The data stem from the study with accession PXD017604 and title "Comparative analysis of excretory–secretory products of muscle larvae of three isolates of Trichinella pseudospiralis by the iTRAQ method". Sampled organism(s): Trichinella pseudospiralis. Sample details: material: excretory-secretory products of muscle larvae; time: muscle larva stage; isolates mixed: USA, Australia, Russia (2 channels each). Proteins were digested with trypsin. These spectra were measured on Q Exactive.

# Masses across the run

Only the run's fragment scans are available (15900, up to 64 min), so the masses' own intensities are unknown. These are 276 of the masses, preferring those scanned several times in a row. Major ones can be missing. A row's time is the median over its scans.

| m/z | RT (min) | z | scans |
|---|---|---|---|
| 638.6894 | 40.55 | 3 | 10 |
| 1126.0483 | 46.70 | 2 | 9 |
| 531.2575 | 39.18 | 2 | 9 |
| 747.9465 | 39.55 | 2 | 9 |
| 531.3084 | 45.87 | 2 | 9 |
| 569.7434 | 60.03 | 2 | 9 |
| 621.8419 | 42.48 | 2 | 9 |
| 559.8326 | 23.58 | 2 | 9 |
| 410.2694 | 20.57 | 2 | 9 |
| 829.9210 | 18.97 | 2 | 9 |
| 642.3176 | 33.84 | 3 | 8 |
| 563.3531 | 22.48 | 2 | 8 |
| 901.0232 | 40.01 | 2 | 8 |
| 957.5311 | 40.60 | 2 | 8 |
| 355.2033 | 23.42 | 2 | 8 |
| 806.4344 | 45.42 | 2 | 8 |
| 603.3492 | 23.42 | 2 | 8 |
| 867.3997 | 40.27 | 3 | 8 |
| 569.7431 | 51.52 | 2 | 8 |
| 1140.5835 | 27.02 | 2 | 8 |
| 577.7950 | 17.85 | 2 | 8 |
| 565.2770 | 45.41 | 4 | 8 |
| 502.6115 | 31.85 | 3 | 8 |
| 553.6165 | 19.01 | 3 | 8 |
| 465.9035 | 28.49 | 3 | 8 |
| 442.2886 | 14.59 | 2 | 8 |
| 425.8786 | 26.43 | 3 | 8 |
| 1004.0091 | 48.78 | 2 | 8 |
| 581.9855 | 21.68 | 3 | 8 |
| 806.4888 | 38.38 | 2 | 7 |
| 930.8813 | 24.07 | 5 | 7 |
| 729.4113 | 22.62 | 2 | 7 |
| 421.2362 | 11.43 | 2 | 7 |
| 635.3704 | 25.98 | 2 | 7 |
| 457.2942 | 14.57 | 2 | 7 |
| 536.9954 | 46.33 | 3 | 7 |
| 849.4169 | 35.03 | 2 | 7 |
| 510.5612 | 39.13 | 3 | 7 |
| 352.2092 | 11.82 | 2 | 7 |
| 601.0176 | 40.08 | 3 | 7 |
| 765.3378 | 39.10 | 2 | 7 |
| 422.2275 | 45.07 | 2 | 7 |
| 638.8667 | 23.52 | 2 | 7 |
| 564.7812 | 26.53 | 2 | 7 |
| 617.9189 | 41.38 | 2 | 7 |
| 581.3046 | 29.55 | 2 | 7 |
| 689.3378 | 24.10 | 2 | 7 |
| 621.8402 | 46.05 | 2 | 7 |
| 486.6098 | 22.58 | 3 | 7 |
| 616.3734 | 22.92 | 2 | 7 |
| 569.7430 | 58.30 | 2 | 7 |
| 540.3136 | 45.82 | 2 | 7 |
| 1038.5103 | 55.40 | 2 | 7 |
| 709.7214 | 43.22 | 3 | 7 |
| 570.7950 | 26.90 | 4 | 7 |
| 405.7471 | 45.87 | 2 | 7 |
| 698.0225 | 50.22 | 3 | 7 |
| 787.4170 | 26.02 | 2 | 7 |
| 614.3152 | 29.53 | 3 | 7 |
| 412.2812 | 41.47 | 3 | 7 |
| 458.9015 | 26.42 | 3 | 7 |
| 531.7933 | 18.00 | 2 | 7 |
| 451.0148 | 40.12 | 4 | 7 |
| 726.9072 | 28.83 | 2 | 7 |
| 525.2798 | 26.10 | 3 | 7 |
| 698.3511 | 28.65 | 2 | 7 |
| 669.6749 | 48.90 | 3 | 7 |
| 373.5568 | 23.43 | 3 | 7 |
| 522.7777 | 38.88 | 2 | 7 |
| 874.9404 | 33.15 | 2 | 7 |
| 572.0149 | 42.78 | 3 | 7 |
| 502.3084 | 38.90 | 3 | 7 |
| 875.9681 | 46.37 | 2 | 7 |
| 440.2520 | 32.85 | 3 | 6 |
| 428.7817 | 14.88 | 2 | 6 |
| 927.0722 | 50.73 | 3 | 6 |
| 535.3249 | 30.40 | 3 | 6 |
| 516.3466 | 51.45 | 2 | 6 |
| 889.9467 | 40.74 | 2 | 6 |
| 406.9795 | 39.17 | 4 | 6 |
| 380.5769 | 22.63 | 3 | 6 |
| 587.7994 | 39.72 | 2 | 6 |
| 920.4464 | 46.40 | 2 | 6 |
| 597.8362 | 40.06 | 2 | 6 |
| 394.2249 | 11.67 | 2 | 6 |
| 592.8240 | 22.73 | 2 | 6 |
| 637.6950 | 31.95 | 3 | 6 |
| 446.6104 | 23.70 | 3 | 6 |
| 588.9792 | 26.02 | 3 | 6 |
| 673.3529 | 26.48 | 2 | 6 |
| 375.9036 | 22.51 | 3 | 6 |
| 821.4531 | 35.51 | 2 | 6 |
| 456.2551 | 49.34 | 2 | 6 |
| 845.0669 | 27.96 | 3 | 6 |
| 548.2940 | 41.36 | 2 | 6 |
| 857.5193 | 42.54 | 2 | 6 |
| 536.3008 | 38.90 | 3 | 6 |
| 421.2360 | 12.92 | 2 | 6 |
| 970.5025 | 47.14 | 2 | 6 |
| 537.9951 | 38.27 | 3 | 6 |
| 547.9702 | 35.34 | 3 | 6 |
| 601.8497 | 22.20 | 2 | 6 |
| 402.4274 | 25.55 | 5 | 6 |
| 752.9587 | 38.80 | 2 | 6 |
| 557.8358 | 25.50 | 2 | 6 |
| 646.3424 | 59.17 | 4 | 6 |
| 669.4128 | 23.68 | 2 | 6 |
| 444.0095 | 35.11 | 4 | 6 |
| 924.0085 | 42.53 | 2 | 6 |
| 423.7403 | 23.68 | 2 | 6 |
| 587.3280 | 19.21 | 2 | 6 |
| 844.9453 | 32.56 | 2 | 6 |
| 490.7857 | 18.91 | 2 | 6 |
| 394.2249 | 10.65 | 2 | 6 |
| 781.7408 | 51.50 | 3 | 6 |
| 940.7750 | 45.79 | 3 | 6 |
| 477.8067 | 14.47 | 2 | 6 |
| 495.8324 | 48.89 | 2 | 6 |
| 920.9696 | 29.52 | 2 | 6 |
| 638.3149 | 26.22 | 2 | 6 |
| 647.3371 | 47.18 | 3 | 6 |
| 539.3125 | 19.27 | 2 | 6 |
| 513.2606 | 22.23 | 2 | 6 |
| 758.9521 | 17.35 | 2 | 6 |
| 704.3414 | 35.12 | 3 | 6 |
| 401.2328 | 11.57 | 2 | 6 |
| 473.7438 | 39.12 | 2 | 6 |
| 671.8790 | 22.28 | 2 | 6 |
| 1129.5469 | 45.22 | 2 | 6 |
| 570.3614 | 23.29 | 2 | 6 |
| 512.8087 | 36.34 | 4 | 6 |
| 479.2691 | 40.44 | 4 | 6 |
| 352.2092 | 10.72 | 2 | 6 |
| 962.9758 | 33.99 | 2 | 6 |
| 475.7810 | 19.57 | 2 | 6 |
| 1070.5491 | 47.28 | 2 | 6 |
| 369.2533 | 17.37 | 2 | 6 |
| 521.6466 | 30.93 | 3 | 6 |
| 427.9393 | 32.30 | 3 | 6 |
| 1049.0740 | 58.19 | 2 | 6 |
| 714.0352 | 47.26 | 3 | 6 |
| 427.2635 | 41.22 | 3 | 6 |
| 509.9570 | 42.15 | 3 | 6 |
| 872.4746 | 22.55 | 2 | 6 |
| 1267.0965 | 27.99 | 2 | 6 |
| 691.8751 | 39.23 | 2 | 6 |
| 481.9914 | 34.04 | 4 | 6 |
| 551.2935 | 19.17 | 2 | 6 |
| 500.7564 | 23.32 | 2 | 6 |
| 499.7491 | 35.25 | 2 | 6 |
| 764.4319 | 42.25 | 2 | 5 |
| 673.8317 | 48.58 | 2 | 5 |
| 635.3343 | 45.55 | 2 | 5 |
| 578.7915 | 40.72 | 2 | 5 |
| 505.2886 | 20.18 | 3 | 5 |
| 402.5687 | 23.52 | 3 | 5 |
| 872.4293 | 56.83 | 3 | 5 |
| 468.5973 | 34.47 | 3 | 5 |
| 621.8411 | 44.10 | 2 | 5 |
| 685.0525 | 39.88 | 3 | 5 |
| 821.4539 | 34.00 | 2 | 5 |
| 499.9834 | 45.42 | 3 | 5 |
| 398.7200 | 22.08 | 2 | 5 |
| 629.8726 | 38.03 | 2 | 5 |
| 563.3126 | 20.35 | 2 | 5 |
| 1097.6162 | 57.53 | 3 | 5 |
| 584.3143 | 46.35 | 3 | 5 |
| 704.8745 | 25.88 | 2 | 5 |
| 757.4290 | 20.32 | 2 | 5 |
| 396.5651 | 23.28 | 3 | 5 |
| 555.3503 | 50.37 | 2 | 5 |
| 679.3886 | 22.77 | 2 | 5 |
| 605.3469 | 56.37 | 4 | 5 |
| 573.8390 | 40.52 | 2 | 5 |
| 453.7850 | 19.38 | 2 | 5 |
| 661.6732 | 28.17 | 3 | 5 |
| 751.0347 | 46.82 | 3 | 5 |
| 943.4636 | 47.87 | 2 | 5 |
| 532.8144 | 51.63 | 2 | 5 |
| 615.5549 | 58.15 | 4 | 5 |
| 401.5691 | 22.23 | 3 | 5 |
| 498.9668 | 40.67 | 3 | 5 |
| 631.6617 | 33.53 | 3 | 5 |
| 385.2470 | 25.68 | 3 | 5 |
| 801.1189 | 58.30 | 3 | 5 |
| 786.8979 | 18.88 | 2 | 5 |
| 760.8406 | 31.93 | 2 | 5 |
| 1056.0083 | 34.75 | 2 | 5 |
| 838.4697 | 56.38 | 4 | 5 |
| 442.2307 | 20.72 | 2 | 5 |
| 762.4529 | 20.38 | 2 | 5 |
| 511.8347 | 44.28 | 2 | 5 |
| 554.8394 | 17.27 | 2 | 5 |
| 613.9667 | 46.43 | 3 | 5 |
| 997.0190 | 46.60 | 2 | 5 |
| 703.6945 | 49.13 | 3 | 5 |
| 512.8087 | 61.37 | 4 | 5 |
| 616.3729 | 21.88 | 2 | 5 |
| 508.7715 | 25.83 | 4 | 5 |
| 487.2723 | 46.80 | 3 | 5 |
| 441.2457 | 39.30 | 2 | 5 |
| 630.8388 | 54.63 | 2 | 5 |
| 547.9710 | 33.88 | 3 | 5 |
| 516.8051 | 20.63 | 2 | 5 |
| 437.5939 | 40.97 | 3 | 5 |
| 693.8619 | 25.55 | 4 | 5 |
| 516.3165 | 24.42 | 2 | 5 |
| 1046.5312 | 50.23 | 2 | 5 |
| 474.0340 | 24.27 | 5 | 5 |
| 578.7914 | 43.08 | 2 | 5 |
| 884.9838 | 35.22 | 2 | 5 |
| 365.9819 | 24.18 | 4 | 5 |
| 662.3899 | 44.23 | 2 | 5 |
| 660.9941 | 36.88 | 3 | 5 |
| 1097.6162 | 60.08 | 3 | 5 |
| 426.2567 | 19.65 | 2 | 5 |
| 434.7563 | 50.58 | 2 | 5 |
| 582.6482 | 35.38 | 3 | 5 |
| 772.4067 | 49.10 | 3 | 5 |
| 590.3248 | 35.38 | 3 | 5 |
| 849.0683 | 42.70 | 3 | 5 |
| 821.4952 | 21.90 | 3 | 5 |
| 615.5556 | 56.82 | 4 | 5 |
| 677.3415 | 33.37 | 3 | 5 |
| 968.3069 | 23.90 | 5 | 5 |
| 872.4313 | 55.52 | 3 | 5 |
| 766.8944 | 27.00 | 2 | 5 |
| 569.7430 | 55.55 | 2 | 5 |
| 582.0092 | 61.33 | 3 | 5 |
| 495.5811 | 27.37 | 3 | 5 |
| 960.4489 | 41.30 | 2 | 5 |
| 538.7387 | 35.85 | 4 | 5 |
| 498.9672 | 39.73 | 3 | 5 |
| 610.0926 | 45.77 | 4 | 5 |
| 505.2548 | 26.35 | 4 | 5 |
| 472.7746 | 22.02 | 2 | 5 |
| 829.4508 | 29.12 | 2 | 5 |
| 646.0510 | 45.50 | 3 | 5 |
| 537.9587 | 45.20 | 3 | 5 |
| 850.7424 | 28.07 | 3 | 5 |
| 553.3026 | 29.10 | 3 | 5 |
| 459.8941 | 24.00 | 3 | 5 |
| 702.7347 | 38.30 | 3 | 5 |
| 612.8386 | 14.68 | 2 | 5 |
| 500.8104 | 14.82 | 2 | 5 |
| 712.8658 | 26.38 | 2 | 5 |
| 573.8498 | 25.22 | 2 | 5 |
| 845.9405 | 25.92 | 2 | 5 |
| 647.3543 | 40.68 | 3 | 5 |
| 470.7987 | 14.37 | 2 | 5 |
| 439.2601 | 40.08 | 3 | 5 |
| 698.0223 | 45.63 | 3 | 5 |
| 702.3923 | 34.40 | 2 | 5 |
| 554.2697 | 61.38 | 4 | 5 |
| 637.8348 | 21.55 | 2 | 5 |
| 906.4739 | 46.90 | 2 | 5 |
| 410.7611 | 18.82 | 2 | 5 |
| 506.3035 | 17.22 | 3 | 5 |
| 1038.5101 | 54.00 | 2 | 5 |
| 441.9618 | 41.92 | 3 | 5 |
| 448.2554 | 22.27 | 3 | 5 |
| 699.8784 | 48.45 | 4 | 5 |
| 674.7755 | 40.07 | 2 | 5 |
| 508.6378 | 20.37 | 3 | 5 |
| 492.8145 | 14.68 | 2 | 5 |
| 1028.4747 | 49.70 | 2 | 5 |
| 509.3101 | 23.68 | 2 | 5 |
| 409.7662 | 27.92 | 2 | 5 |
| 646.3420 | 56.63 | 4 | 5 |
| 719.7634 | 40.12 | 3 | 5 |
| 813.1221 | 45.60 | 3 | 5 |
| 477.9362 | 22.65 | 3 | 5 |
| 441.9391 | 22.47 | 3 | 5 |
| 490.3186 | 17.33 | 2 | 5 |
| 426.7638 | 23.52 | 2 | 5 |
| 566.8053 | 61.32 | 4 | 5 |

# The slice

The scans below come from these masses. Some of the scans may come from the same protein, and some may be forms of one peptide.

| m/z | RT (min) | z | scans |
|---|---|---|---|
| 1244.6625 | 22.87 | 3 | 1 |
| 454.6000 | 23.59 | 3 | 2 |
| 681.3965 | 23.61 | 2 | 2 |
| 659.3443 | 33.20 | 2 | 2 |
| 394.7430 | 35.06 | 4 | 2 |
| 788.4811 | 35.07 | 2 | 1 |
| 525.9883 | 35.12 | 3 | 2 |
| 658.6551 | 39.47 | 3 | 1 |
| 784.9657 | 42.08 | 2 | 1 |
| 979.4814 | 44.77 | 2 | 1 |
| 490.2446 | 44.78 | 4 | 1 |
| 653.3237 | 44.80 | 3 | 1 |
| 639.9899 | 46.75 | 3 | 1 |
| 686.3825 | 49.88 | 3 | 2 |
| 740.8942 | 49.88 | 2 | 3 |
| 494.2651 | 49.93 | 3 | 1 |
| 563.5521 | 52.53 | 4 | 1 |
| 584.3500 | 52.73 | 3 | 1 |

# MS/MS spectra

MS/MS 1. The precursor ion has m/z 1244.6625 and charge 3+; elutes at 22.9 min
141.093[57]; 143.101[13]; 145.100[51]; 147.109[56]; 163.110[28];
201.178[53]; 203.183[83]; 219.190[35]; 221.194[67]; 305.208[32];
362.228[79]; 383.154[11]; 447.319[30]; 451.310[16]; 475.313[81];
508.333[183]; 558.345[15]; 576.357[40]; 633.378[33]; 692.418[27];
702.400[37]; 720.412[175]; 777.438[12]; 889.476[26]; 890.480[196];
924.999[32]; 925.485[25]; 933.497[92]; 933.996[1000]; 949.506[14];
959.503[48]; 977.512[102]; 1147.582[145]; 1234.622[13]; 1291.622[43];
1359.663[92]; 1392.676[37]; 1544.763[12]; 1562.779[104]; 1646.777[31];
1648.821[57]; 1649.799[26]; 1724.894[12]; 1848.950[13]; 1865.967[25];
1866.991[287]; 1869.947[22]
Sequence: (+304.21)-GK(+304.21)SLSSPNFANISSDANEPWSPETRK(+304.21) (0.35); alternatively another sequence or form (0.65)
Marked peaks: 451.310 y1, 362.228 b1, 633.378 b7^2+, 576.357 b6-NH3^2+

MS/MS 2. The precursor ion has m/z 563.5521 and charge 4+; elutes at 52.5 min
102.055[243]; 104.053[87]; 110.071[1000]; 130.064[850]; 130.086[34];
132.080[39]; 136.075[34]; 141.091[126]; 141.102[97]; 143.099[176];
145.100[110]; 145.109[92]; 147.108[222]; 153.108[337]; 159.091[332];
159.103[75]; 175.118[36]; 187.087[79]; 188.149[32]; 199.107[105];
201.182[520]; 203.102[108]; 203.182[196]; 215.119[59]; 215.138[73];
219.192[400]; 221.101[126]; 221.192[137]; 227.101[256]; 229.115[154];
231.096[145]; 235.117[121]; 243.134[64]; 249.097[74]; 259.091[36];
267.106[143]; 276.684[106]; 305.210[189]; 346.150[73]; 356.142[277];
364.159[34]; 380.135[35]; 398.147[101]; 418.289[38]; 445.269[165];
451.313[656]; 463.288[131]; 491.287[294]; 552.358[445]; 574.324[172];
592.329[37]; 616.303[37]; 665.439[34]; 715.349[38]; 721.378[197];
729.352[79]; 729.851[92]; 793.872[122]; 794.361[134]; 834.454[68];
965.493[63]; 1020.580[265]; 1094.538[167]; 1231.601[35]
Sequence: (+304.21)-WTELMEHPEEITK(+304.21) (0.99)
From: Uncharacterized protein (T4D_4675, A0A0V1FQL9)
Marked peaks: 451.313 y1, 552.358 y2, 276.684 y2^2+, 665.439 y3, 1020.580 y6, 491.287 b1, 592.329 b2, 721.378 b3, 834.454 b4, 965.493 b5, 1094.538 b6, 1231.601 b7, 616.303 b7^2+, 729.352 b9^2+, 793.872 b10^2+, 574.324 b2-H2O, 463.288 a1, 199.107 int. PE-CO, 203.102 int. TE-CO, 215.138 int. IT, 227.101 int. PE, 231.096 int. TE, 235.117 int. HP, 243.134 int. EL, 249.097 int. EH-H2O, 259.091 int. EE, 267.106 int. EH, 346.150 int. EHP-H2O, 356.142 int. PEE, 364.159 int. EHP, 380.135 int. MEH-H2O, 398.147 int. MEH, 102.055 E immonium, 104.053 M immonium, 110.071 H immonium, 159.091 W immonium, 305.210 cleaved tag, 729.851 b9^2+ M+1

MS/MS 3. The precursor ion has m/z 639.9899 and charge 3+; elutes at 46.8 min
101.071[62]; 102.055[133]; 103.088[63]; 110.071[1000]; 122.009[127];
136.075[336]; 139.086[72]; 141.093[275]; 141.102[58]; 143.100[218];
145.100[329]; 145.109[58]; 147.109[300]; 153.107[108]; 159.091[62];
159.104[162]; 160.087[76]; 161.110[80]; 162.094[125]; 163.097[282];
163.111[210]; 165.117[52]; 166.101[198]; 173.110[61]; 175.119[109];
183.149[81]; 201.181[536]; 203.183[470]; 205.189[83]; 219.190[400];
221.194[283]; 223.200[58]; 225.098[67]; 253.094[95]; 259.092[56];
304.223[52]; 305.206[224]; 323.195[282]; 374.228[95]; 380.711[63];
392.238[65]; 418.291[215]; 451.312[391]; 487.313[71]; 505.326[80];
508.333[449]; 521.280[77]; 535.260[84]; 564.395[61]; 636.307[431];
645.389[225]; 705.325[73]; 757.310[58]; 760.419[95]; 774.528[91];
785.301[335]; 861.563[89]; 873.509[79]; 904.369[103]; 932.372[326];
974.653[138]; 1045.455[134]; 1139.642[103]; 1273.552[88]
Sequence: (+304.21)-SEDC(+45.99)FILDHGK(+304.21) (0.99)
From: Gelsolin (GSN, Q3SX14, Bos taurus), a common contaminant
Marked peaks: 451.312 y1, 508.333 y2, 645.389 y3, 323.195 y3^2+, 760.419 y4, 380.711 y4^2+, 873.509 y5, 392.238 b1, 521.280 b2, 636.307 b3, 785.301 b4, 932.372 b5, 1045.455 b6, 1273.552 b8, 757.310 a4, 904.369 a5, 102.055 E immonium, 110.071 H immonium, 305.206 cleaved tag

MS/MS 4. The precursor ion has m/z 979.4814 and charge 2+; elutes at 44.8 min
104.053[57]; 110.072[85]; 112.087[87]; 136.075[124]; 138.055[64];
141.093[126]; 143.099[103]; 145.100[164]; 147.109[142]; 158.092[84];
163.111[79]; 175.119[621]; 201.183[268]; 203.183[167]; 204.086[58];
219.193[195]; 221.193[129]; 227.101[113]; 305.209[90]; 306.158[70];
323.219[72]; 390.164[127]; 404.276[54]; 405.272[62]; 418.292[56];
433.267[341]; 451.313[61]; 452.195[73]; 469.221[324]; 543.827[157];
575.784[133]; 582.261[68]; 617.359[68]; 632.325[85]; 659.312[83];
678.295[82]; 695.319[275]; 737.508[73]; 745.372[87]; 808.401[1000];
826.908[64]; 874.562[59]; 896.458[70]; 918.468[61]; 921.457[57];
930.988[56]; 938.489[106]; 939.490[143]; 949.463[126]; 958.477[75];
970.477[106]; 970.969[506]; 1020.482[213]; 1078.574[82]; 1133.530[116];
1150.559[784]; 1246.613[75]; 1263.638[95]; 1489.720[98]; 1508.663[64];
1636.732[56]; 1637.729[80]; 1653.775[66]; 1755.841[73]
Sequence: (+304.21)-QC(+45.99)LSRPDIPEYMR (0.99)
From: Poly-cysteine and histidine-tailed protein (T4D_5108, A0A0V1FLE4)
Marked peaks: 175.119 y1, 306.158 y2, 469.221 y3, 695.319 y5, 808.401 y6, 1020.482 y8, 433.267 b1, 582.261 b2, 938.489 b5, 1150.559 b7, 575.784 b7^2+, 1263.638 b8, 632.325 b8^2+, 1489.720 b10, 745.372 b10^2+, 826.908 b11^2+, 158.092 y1-NH3, 452.195 y3-NH3, 678.295 y5-NH3, 1508.663 y12-NH3, 921.457 b5-NH3, 1133.530 b7-NH3, 1246.613 b8-NH3, 405.272 a1, 970.477 p-H2O^2+, 970.969 p-NH3^2+, 227.101 int. PE, 390.164 int. PEY, 104.053 M immonium, 112.087 R-NH3 immonium, 136.075 Y immonium, 305.209 cleaved tag

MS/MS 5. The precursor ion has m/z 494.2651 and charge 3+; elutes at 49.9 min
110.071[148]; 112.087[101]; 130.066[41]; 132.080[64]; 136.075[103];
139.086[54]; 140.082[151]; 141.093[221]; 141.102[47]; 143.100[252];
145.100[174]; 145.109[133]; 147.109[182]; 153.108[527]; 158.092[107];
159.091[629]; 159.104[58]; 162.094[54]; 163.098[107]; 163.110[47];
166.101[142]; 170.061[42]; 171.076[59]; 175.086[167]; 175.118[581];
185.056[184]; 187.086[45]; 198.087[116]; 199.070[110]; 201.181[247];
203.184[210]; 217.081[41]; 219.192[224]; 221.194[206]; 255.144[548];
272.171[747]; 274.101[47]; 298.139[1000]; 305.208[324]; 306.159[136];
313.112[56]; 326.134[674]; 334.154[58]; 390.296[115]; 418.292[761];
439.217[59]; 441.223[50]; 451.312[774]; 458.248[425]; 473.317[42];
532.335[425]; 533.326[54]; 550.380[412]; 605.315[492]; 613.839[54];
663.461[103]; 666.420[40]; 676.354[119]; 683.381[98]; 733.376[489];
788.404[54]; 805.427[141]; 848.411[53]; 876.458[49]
Sequence: (+304.21)-LNTDGAFWPR (0.99)
From: Prostaglandin E synthase 3 (Ptges3, A0A0V1ES01)
Marked peaks: 175.118 y1, 272.171 y2, 458.248 y3, 605.315 y4, 676.354 y5, 733.376 y6, 848.411 y7, 418.292 b1, 532.335 b2, 805.427 b5, 876.458 b6, 158.092 y1-NH3, 255.144 y2-NH3, 441.223 y3-NH3, 788.404 b5-NH3, 390.296 a1, 199.070 int. TD-H2O, 217.081 int. TD, 274.101 int. TDG, 306.159 int. FW-CO, 334.154 int. FW, 112.087 R-NH3 immonium, 159.091 W immonium, 305.208 cleaved tag

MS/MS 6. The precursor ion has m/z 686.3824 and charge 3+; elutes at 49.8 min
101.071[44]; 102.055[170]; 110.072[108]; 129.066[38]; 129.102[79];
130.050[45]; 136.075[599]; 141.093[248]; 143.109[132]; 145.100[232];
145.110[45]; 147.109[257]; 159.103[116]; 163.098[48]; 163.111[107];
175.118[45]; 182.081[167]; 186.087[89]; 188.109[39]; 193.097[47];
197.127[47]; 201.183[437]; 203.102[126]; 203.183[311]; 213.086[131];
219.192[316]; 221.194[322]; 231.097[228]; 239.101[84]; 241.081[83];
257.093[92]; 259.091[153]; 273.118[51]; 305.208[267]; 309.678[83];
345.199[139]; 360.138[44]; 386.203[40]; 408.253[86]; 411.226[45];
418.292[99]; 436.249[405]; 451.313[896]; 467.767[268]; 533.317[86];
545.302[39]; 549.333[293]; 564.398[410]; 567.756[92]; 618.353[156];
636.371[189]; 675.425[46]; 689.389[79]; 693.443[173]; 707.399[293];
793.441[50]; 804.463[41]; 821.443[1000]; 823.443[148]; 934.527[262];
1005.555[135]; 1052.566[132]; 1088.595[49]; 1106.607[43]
Sequence: (+304.21)-MLSANLATEEELK(+304.21) (0.99)
From: Pyruvate dehydrogenase E1 component subunit alpha (T20F5.3, A0A0V1JYM4)
Marked peaks: 451.313 y1, 564.398 y2, 693.443 y3, 1052.566 y6, 436.249 b1, 549.333 b2, 707.399 b4, 821.443 b5, 934.527 b6, 1005.555 b7, 1106.607 b8, 675.425 y3-H2O, 804.463 y4-H2O, 618.353 b3-H2O, 689.389 b4-H2O, 1088.595 b8-H2O, 408.253 a1, 186.087 int. AN, 203.102 int. TE-CO, 213.086 int. TE-H2O, 231.097 int. TE, 241.081 int. EE-H2O, 259.091 int. EE, 273.118 int. SAN, 360.138 int. TEE, 386.203 int. LSAN, 102.055 E immonium, 305.208 cleaved tag

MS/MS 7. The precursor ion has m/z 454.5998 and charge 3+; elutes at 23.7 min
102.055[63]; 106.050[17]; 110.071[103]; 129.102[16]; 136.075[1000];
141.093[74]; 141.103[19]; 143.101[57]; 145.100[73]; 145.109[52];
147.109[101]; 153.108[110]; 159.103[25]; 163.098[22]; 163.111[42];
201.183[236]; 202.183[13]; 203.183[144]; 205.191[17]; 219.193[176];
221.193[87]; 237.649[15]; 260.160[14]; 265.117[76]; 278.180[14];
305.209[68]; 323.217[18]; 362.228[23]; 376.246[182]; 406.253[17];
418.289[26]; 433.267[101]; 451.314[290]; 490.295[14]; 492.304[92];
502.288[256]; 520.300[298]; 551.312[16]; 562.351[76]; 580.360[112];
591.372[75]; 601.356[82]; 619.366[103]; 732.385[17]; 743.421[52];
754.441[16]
Sequence: (+304.21)-AGSVYEK(+304.21) (0.99)
From: Uncharacterized protein (T4D_4675, A0A0V1FQL9)
Marked peaks: 451.314 y1, 580.360 y2, 743.421 y3, 376.246 b1, 433.267 b2, 520.300 b3, 619.366 b4, 562.351 y2-H2O, 502.288 b3-H2O, 601.356 b4-H2O, 492.304 a3, 591.372 a4, 102.055 E immonium, 136.075 Y immonium, 305.209 cleaved tag

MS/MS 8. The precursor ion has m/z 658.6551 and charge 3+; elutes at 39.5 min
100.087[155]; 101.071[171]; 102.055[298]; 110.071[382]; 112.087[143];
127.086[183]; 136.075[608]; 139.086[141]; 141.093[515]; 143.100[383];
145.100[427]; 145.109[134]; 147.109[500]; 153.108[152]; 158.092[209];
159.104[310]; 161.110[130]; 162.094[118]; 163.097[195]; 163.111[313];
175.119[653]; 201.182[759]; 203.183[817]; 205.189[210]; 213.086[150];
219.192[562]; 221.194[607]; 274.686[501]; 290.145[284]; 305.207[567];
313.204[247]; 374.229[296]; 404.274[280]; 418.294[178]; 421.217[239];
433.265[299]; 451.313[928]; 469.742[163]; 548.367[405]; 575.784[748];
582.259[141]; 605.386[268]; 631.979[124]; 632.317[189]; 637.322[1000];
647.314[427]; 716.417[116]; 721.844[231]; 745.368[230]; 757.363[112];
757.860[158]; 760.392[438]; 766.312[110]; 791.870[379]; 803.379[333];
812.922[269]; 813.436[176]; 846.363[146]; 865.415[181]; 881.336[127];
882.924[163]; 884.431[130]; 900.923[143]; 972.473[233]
Relative to scan 4, the neutral mass is about 16.00 Da heavier. The peaks in common include scan 4's b1, b2, b7^2+, b8^2+, b10^2+ and y1.
Sequence: (+304.21)-QC(+45.99)LSRPDIPEYM(+15.99)R (0.99)
From: Poly-cysteine and histidine-tailed protein (T4D_5108, A0A0V1FLE4)
Marked peaks: 175.119 y1, 433.265 b1, 582.259 b2, 469.742 b5^2+, 575.784 b7^2+, 632.317 b8^2+, 745.368 b10^2+, 158.092 y1-NH3, 421.217 y3-CH4SO, 760.392 y6-CH4SO, 972.473 y8-CH4SO, 637.322 p-CH4SO^3+, 101.071 Q immonium, 102.055 E immonium, 112.087 R-NH3 immonium, 136.075 Y immonium, 305.207 cleaved tag

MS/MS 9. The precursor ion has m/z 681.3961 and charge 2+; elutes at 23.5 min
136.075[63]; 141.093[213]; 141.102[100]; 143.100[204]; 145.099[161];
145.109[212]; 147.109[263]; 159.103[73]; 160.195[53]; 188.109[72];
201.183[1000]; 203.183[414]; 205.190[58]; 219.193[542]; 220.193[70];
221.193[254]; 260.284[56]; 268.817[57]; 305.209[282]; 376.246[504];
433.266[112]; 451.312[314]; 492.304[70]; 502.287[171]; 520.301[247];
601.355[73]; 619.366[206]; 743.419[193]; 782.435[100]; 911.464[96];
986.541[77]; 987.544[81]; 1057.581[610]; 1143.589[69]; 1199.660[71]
Same neutral mass as scan 7, at another charge and at about the same time. The peaks in common include scan 7's b1, b2, b3, b4, y1 and y3.
Sequence: (+304.21)-AGSVYEK(+304.21) (0.99)
From: Uncharacterized protein (T4D_4675, A0A0V1FQL9)
Marked peaks: 451.312 y1, 743.419 y3, 986.541 y6, 376.246 b1, 433.266 b2, 520.301 b3, 619.366 b4, 782.435 b5, 911.464 b6, 502.287 b3-H2O, 601.355 b4-H2O, 492.304 a3, 136.075 Y immonium, 305.209 cleaved tag, 987.544 y6 M+1

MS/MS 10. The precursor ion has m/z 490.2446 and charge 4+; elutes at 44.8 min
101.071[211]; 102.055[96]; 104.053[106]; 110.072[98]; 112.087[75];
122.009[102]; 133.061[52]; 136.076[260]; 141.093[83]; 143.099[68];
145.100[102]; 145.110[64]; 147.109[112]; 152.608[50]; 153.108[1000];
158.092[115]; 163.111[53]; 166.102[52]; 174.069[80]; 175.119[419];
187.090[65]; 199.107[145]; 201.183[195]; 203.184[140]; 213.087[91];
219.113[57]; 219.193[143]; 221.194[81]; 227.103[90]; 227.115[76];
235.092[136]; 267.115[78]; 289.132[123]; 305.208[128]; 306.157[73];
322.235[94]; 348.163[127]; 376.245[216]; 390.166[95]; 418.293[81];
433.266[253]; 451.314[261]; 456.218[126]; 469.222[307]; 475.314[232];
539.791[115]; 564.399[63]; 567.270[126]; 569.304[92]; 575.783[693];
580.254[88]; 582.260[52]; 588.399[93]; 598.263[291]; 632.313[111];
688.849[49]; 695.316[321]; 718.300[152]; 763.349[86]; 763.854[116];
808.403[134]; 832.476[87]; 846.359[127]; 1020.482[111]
The same neutral mass as scan 4, at another charge and at about the same time. Recurring here: scan 4's b2, b7^2+, y1, y2, y3, y5, y6 and y8.
Sequence: (+304.21)-QC(+45.99)LSRPDIPEYMR (0.99)
From: Poly-cysteine and histidine-tailed protein (T4D_5108, A0A0V1FLE4)
Marked peaks: 175.119 y1, 306.157 y2, 469.222 y3, 598.263 y4, 695.316 y5, 348.163 y5^2+, 808.403 y6, 1020.482 y8, 632.313 y10^2+, 688.849 y11^2+, 763.349 y12^2+, 433.266 b1, 582.260 b2, 575.783 b7^2+, 158.092 y1-NH3, 289.132 y2-NH3, 580.254 y4-H2O, 567.270 b7-NH3^2+, 199.107 int. PE-CO, 213.087 int. PD, 227.103 int. PE, 390.166 int. PEY, 456.218 int. SRPD, 101.071 Q immonium, 102.055 E immonium, 104.053 M immonium, 112.087 R-NH3 immonium, 136.076 Y immonium, 763.854 y12^2+ M+1

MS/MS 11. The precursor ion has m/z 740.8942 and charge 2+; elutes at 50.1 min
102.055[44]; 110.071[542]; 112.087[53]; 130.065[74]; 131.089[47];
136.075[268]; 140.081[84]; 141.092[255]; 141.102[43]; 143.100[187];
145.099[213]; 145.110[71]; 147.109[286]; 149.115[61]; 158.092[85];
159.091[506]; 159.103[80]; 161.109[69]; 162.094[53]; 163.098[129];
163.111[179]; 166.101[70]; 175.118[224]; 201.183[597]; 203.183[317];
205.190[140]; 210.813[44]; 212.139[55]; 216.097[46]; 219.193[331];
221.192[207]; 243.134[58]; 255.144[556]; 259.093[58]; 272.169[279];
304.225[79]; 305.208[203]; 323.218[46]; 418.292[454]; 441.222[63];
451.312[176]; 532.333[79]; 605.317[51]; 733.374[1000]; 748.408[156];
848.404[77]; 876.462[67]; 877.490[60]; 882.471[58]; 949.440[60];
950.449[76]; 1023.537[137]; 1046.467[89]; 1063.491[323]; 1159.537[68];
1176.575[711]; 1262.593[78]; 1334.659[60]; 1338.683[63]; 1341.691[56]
Same neutral mass as scan 5, at another charge and at about the same time. Shared peaks include that scan's b1, b2, b6, y1, y2, y4, y6 and y7.
Sequence: (+304.21)-LNTDGAFWPR (0.99)
From: Prostaglandin E synthase 3 (Ptges3, A0A0V1ES01)
Marked peaks: 175.118 y1, 272.169 y2, 605.317 y4, 733.374 y6, 848.404 y7, 949.440 y8, 1063.491 y9, 418.292 b1, 532.333 b2, 748.408 b4, 876.462 b6, 1023.537 b7, 158.092 y1-NH3, 255.144 y2-NH3, 441.222 y3-NH3, 1046.467 y9-NH3, 112.087 R-NH3 immonium, 159.091 W immonium, 305.208 cleaved tag

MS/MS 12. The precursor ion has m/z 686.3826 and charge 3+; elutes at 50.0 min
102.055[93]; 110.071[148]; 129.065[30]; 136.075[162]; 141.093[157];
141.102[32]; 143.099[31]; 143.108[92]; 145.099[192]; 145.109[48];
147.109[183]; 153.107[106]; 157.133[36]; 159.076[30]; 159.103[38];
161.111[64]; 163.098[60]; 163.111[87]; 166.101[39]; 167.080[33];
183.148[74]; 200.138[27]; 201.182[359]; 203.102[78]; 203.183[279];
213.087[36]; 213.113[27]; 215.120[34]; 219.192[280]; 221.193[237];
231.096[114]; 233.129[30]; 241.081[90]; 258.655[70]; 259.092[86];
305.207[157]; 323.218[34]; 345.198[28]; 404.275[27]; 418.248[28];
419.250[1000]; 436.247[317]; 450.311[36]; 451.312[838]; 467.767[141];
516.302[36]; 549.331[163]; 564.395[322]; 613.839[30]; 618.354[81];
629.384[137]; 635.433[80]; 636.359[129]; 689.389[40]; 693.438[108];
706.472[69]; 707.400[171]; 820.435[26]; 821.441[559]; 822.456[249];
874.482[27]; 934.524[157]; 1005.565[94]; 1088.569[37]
Same precursor as scan 6 and at about the same time. Shared peaks include scan 6's b2, b4, b5, b6, b7, y1, y2 and y3.
Sequence: (+304.21)-MLSANLATEEELK(+304.21) (0.99)
From: Pyruvate dehydrogenase E1 component subunit alpha (T20F5.3, A0A0V1JYM4)
Marked peaks: 451.312 y1, 564.395 y2, 693.438 y3, 436.247 b1, 549.331 b2, 636.359 b3, 707.400 b4, 821.441 b5, 934.524 b6, 1005.565 b7, 618.354 b3-H2O, 689.389 b4-H2O, 102.055 E immonium, 305.207 cleaved tag

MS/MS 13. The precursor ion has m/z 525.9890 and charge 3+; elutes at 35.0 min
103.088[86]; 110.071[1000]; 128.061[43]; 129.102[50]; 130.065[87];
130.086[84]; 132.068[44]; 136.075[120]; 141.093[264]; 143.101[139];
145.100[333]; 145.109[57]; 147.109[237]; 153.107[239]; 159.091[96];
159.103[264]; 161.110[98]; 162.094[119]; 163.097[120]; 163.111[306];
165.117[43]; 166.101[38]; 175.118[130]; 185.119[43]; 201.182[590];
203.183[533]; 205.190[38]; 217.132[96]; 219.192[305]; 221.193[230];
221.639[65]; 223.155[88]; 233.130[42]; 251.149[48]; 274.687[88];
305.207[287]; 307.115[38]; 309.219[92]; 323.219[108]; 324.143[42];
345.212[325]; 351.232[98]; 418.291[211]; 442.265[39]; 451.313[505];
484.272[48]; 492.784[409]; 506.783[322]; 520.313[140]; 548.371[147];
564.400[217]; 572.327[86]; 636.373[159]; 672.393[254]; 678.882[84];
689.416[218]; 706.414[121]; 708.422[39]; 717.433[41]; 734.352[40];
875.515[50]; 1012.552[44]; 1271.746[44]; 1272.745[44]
Sequence: (+304.21)-IRDWHLK(+304.21) (0.95)
Marked peaks: 451.313 y1, 564.400 y2, 351.232 y3^2+, 418.291 b1, 689.416 b3, 345.212 b3^2+, 1012.552 b5, 506.783 b5^2+, 492.784 y5-H2O^2+, 672.393 b3-NH3, 520.313 p-NH3^3+, 110.071 H immonium, 159.091 W immonium, 305.207 cleaved tag

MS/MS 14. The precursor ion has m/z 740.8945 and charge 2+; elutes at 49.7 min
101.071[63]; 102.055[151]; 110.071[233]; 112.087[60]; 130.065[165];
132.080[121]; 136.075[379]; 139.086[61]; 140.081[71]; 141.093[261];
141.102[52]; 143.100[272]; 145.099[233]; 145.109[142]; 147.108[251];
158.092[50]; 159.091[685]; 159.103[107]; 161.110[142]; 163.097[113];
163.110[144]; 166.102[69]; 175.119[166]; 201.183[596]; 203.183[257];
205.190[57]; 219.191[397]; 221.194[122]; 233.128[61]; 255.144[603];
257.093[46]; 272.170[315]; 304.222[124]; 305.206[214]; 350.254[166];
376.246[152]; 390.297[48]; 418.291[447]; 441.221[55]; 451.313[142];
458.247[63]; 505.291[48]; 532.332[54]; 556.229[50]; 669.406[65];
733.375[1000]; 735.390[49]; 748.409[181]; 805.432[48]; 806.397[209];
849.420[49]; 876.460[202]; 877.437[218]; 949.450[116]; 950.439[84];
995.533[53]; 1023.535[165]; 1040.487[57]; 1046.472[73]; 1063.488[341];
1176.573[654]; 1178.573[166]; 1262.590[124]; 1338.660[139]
Same precursor as scan 11 and at about the same time. Shared peaks include that scan's b4, b6, b7, y1, y2, y6, y8 and y9.
Sequence: (+304.21)-LNTDGAFWPR (0.99)
From: Prostaglandin E synthase 3 (Ptges3, A0A0V1ES01)
Marked peaks: 175.119 y1, 272.170 y2, 458.247 y3, 733.375 y6, 949.450 y8, 1063.488 y9, 418.291 b1, 532.332 b2, 748.409 b4, 805.432 b5, 876.460 b6, 1023.535 b7, 158.092 y1-NH3, 255.144 y2-NH3, 441.221 y3-NH3, 1046.472 y9-NH3, 390.297 a1, 112.087 R-NH3 immonium, 159.091 W immonium

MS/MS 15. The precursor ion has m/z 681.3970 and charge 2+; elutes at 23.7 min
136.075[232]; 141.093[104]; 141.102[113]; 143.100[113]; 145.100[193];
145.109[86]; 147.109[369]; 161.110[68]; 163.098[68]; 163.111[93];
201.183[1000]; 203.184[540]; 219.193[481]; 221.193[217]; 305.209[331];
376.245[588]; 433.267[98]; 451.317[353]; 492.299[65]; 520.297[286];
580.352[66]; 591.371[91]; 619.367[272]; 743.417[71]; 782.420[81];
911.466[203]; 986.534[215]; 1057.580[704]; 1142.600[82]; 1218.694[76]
Same precursor as scan 9 and at about the same time. Shared peaks include scan 9's b2, b3, b4, b5, b6, y1, y3 and y6.
Sequence: (+304.21)-AGSVYEK(+304.21) (0.99)
From: Uncharacterized protein (T4D_4675, A0A0V1FQL9)
Marked peaks: 451.317 y1, 580.352 y2, 743.417 y3, 986.534 y6, 376.245 b1, 433.267 b2, 520.297 b3, 619.367 b4, 782.420 b5, 911.466 b6, 492.299 a3, 591.371 a4, 136.075 Y immonium, 305.209 cleaved tag

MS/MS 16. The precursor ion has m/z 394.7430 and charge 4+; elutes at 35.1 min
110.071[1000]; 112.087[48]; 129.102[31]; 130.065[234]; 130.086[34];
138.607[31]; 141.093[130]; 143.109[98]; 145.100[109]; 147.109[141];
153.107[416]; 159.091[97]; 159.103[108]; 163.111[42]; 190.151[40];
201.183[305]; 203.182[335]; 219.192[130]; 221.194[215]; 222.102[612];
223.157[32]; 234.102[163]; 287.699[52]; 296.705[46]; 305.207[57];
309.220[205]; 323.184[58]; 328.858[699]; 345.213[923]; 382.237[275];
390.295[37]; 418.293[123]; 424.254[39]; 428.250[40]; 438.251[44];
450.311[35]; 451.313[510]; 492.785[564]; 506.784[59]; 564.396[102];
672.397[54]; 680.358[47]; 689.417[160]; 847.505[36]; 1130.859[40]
Same neutral mass as scan 13, in a different charge state and at about the same time. Shared peaks include scan 13's b1, b3, b3^2+, b5^2+, y1 and y2.
Sequence: (+304.21)-IRDWHLK(+304.21) (0.99)
Marked peaks: 451.313 y1, 564.396 y2, 418.293 b1, 287.699 b2^2+, 689.417 b3, 345.213 b3^2+, 438.251 b4^2+, 506.784 b5^2+, 672.397 b3-NH3, 390.295 a1, 110.071 H immonium, 112.087 R-NH3 immonium, 159.091 W immonium, 305.207 cleaved tag

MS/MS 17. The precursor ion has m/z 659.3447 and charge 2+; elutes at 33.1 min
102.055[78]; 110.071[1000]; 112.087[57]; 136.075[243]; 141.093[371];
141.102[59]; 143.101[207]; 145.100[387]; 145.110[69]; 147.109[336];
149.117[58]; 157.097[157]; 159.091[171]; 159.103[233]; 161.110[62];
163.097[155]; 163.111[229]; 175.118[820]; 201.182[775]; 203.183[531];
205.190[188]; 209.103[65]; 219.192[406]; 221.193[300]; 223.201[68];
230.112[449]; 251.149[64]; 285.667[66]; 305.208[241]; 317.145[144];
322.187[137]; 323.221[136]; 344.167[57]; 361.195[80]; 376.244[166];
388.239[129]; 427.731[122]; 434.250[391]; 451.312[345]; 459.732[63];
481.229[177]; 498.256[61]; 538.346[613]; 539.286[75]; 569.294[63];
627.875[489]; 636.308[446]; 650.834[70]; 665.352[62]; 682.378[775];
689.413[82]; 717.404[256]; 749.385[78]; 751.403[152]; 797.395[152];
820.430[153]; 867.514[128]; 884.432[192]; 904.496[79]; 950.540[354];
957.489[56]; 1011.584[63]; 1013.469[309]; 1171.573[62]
Sequence: (+304.21)-ESN(+0.98)LAHWR (0.99)
From: Poly-cysteine and histidine-tailed protein (T4D_5108, A0A0V1FLE4)
Marked peaks: 175.118 y1, 361.195 y2, 498.256 y3, 569.294 y4, 682.378 y5, 797.395 y6, 884.432 y7, 434.250 b1, 636.308 b3, 749.385 b4, 820.430 b5, 957.489 b6, 344.167 y2-NH3, 481.229 y3-NH3, 665.352 y5-NH3, 650.834 p-NH3^2+, 322.187 int. LAH, 102.055 E immonium, 110.071 H immonium, 112.087 R-NH3 immonium, 159.091 W immonium, 305.208 cleaved tag

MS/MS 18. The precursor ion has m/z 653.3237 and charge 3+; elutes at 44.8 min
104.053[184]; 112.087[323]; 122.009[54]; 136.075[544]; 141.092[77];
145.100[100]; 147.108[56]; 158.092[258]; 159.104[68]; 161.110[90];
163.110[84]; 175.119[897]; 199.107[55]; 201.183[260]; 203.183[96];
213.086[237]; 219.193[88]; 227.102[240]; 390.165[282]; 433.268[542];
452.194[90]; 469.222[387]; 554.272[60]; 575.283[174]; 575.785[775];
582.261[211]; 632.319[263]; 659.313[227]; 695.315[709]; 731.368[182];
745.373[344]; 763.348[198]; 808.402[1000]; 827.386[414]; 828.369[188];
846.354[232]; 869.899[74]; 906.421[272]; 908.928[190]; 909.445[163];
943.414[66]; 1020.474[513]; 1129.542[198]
Same neutral mass as scan 10, in a different charge state and at about the same time. The peaks in common include that scan's b2, b7^2+, y1, y3, y5, y6, y8 and y12^2+.
Sequence: (+304.21)-QC(+45.99)LSRPDIPEYMR (0.99)
From: Poly-cysteine and histidine-tailed protein (T4D_5108, A0A0V1FLE4)
Marked peaks: 175.119 y1, 469.222 y3, 695.315 y5, 808.402 y6, 1020.474 y8, 763.348 y12^2+, 433.268 b1, 582.261 b2, 575.785 b7^2+, 632.319 b8^2+, 745.373 b10^2+, 158.092 y1-NH3, 452.194 y3-NH3, 554.272 a2, 199.107 int. PE-CO, 213.086 int. PD, 227.102 int. PE, 390.165 int. PEY, 104.053 M immonium, 112.087 R-NH3 immonium, 136.075 Y immonium

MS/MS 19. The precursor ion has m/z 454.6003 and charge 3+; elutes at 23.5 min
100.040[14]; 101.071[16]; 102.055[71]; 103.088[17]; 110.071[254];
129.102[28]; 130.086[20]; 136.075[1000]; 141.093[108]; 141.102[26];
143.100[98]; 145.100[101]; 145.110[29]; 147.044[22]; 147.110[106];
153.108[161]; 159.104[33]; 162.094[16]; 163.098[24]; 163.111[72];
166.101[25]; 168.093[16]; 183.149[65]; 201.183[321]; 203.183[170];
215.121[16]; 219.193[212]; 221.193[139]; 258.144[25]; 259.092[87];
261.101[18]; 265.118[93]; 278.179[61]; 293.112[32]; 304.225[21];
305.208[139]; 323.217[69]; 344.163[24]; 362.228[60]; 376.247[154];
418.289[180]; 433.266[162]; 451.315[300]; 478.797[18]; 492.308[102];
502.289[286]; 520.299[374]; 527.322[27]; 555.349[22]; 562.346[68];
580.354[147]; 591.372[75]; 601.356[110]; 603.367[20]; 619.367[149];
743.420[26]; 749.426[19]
Same neutral mass as scan 15, in a different charge state and at about the same time. The peaks in common include scan 15's b1, b2, b3, b4, y1, y2 and y3.
Sequence: (+304.21)-AGSVYEK(+304.21) (0.99)
From: Uncharacterized protein (T4D_4675, A0A0V1FQL9)
Marked peaks: 451.315 y1, 580.354 y2, 743.420 y3, 376.247 b1, 433.266 b2, 520.299 b3, 619.367 b4, 562.346 y2-H2O, 502.289 b3-H2O, 601.356 b4-H2O, 492.308 a3, 591.372 a4, 265.118 int. YE-CO, 293.112 int. YE, 102.055 E immonium, 136.075 Y immonium, 305.208 cleaved tag

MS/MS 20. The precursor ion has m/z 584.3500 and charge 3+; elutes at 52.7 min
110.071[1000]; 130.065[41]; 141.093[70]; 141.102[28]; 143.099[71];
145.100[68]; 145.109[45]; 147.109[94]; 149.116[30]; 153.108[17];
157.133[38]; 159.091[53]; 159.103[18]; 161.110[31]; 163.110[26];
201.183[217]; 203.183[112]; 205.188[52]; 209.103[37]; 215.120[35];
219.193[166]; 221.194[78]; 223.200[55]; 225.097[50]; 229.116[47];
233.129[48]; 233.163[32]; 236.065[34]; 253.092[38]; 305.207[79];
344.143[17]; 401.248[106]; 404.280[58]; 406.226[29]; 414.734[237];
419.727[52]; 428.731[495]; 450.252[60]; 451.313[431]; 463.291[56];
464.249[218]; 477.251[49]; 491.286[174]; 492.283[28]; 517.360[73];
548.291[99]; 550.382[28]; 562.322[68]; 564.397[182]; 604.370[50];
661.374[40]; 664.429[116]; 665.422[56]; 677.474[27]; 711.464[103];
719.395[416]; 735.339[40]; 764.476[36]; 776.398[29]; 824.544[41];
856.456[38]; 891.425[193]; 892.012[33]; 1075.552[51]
Sequence: (+304.21)-WIDHAIFLK(+304.21) (0.99)
From: MAM domain-containing protein (T4B_12384, A0A0V1JJ10)
Marked peaks: 451.313 y1, 564.397 y2, 711.464 y3, 824.544 y4, 491.286 b1, 604.370 b2, 719.395 b3, 856.456 b4, 428.731 b4^2+, 464.249 b5^2+, 419.727 b4-H2O^2+, 463.291 a1, 209.103 int. HA, 225.097 int. DH-CO, 229.116 int. ID, 253.092 int. DH, 110.071 H immonium, 159.091 W immonium, 305.207 cleaved tag

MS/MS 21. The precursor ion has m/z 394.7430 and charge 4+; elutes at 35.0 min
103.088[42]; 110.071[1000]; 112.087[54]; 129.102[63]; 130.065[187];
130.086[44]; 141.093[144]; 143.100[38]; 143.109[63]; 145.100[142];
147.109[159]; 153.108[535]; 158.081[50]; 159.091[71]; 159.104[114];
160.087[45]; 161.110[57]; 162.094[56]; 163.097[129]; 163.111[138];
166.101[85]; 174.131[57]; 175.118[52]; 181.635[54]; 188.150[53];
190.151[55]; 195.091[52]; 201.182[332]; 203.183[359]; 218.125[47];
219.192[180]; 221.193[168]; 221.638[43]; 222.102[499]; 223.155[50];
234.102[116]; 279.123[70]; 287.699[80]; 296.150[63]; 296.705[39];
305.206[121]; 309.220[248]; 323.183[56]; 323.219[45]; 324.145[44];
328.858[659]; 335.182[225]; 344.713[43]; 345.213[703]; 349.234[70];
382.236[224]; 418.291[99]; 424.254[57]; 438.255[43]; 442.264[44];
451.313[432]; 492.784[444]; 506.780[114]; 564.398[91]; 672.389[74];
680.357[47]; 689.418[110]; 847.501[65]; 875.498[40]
The same precursor as scan 16 and at about the same time. The peaks in common include that scan's b1, b2^2+, b3, b3^2+, b4^2+, b5^2+, y1 and y2.
Sequence: (+304.21)-IRDWHLK(+304.21) (0.99)
Marked peaks: 451.313 y1, 564.398 y2, 418.291 b1, 287.699 b2^2+, 689.418 b3, 345.213 b3^2+, 875.498 b4, 438.255 b4^2+, 506.780 b5^2+, 492.784 y5-H2O^2+, 672.389 b3-NH3, 847.501 a4, 110.071 H immonium, 112.087 R-NH3 immonium, 159.091 W immonium

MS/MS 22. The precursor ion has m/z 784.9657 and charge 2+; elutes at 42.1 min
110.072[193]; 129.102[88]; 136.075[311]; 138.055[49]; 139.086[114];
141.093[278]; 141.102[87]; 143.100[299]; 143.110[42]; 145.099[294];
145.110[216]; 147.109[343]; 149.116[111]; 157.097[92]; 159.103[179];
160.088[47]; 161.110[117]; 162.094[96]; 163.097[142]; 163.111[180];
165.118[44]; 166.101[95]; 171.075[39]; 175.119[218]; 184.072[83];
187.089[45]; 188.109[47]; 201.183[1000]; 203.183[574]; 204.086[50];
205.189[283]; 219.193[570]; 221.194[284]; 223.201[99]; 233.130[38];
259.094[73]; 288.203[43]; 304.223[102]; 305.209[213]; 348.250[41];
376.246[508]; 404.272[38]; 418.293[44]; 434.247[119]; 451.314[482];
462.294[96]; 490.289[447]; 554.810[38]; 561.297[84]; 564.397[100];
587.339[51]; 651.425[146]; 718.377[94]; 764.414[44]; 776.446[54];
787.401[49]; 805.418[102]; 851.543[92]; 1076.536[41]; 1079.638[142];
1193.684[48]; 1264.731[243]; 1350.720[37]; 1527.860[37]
Sequence: (+304.21)-ANPMSLSLK(+304.21) (0.98)
From: Sialin (SLC17A6, A0A0V1K6Y2)
Marked peaks: 451.314 y1, 564.397 y2, 651.425 y3, 851.543 y5, 1079.638 y7, 1193.684 y8, 376.246 b1, 490.289 b2, 587.339 b3, 718.377 b4, 805.418 b5, 787.401 b5-H2O, 348.250 a1, 462.294 a2, 776.446 p-NH3^2+, 305.209 cleaved tag

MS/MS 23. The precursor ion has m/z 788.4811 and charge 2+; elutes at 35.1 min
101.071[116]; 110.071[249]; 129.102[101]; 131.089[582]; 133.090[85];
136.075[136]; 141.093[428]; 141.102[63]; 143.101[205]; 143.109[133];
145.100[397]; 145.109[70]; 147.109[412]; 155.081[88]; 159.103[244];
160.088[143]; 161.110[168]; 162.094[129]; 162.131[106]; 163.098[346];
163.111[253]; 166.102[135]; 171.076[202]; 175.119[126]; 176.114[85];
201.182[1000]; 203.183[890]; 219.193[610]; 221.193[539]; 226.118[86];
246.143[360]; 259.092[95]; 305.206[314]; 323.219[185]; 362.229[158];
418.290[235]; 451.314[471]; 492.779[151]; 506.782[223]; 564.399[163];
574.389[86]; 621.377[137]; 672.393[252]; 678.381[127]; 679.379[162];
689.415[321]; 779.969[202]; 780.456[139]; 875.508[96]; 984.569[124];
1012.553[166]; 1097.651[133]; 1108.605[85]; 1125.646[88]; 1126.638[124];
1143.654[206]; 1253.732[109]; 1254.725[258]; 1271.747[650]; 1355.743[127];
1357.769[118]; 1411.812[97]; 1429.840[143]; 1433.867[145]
The same neutral mass as scan 13, in a different charge state and at about the same time. Recurring here: that scan's b1, b3, b5, b5^2+, y1 and y2.
Sequence: (+304.21)-IRDWHLK(+304.21) (0.98)
Marked peaks: 451.314 y1, 564.399 y2, 418.290 b1, 574.389 b2, 689.415 b3, 875.508 b4, 1012.553 b5, 506.782 b5^2+, 1125.646 b6, 984.569 y5-H2O, 492.779 y5-H2O^2+, 672.393 b3-NH3, 1108.605 b6-NH3, 779.969 p-NH3^2+, 110.071 H immonium

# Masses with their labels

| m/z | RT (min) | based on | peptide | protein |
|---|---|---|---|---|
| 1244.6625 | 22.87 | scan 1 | (+304.21)-GK(+304.21)SLSSPNFANISSDANEPWSPETRK(+304.21) (only a guess) | - |
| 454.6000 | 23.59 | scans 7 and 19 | (+304.21)-AGSVYEK(+304.21) | Uncharacterized protein (A0A0V1FQL9) |
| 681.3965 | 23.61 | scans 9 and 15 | (+304.21)-AGSVYEK(+304.21) | Uncharacterized protein (A0A0V1FQL9) |
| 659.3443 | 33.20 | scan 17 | (+304.21)-ESN(+0.98)LAHWR | Poly-cysteine and histidine-tailed protein (A0A0V1FLE4) |
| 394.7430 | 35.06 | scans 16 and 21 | (+304.21)-IRDWHLK(+304.21) | - |
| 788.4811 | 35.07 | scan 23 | (+304.21)-IRDWHLK(+304.21) | - |
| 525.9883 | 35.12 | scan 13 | (+304.21)-IRDWHLK(+304.21) | - |
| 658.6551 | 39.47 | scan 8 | (+304.21)-QC(+45.99)LSRPDIPEYM(+15.99)R | Poly-cysteine and histidine-tailed protein (A0A0V1FLE4) |
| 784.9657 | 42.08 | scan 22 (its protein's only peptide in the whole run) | (+304.21)-ANPMSLSLK(+304.21) | SLC17A6 (rests on one peptide) |
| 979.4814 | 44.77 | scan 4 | (+304.21)-QC(+45.99)LSRPDIPEYMR | Poly-cysteine and histidine-tailed protein (A0A0V1FLE4) |
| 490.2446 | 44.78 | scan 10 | (+304.21)-QC(+45.99)LSRPDIPEYMR | Poly-cysteine and histidine-tailed protein (A0A0V1FLE4) |
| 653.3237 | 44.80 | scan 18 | (+304.21)-QC(+45.99)LSRPDIPEYMR | Poly-cysteine and histidine-tailed protein (A0A0V1FLE4) |
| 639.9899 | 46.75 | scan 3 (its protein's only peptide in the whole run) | (+304.21)-SEDC(+45.99)FILDHGK(+304.21) | GSN of Bos taurus, a contaminant (rests on one peptide) |
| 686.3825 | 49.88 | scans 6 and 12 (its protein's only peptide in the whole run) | (+304.21)-MLSANLATEEELK(+304.21) | T20F5.3 (rests on one peptide) |
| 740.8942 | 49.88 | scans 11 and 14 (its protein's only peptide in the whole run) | (+304.21)-LNTDGAFWPR | Ptges3 (rests on one peptide) |
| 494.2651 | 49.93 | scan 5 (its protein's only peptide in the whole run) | (+304.21)-LNTDGAFWPR | Ptges3 (rests on one peptide) |
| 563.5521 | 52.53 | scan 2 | (+304.21)-WTELMEHPEEITK(+304.21) | Uncharacterized protein (A0A0V1FQL9) |
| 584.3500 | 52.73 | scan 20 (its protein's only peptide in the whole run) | (+304.21)-WIDHAIFLK(+304.21) | MAM domain-containing protein (A0A0V1JJ10) (rests on one peptide) |

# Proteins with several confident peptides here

- Scans 2, 7, 9, 15 and 19: 2 peptides of Uncharacterized protein (T4D_4675, A0A0V1FQL9). These scans cover residues 58-64 and 328-340 of its 346 residues.
- Scans 4, 8, 10, 17 and 18: 2 peptides of Poly-cysteine and histidine-tailed protein (T4D_5108, A0A0V1FLE4). These scans cover residues 195-207 and 375-382 of its 483 residues.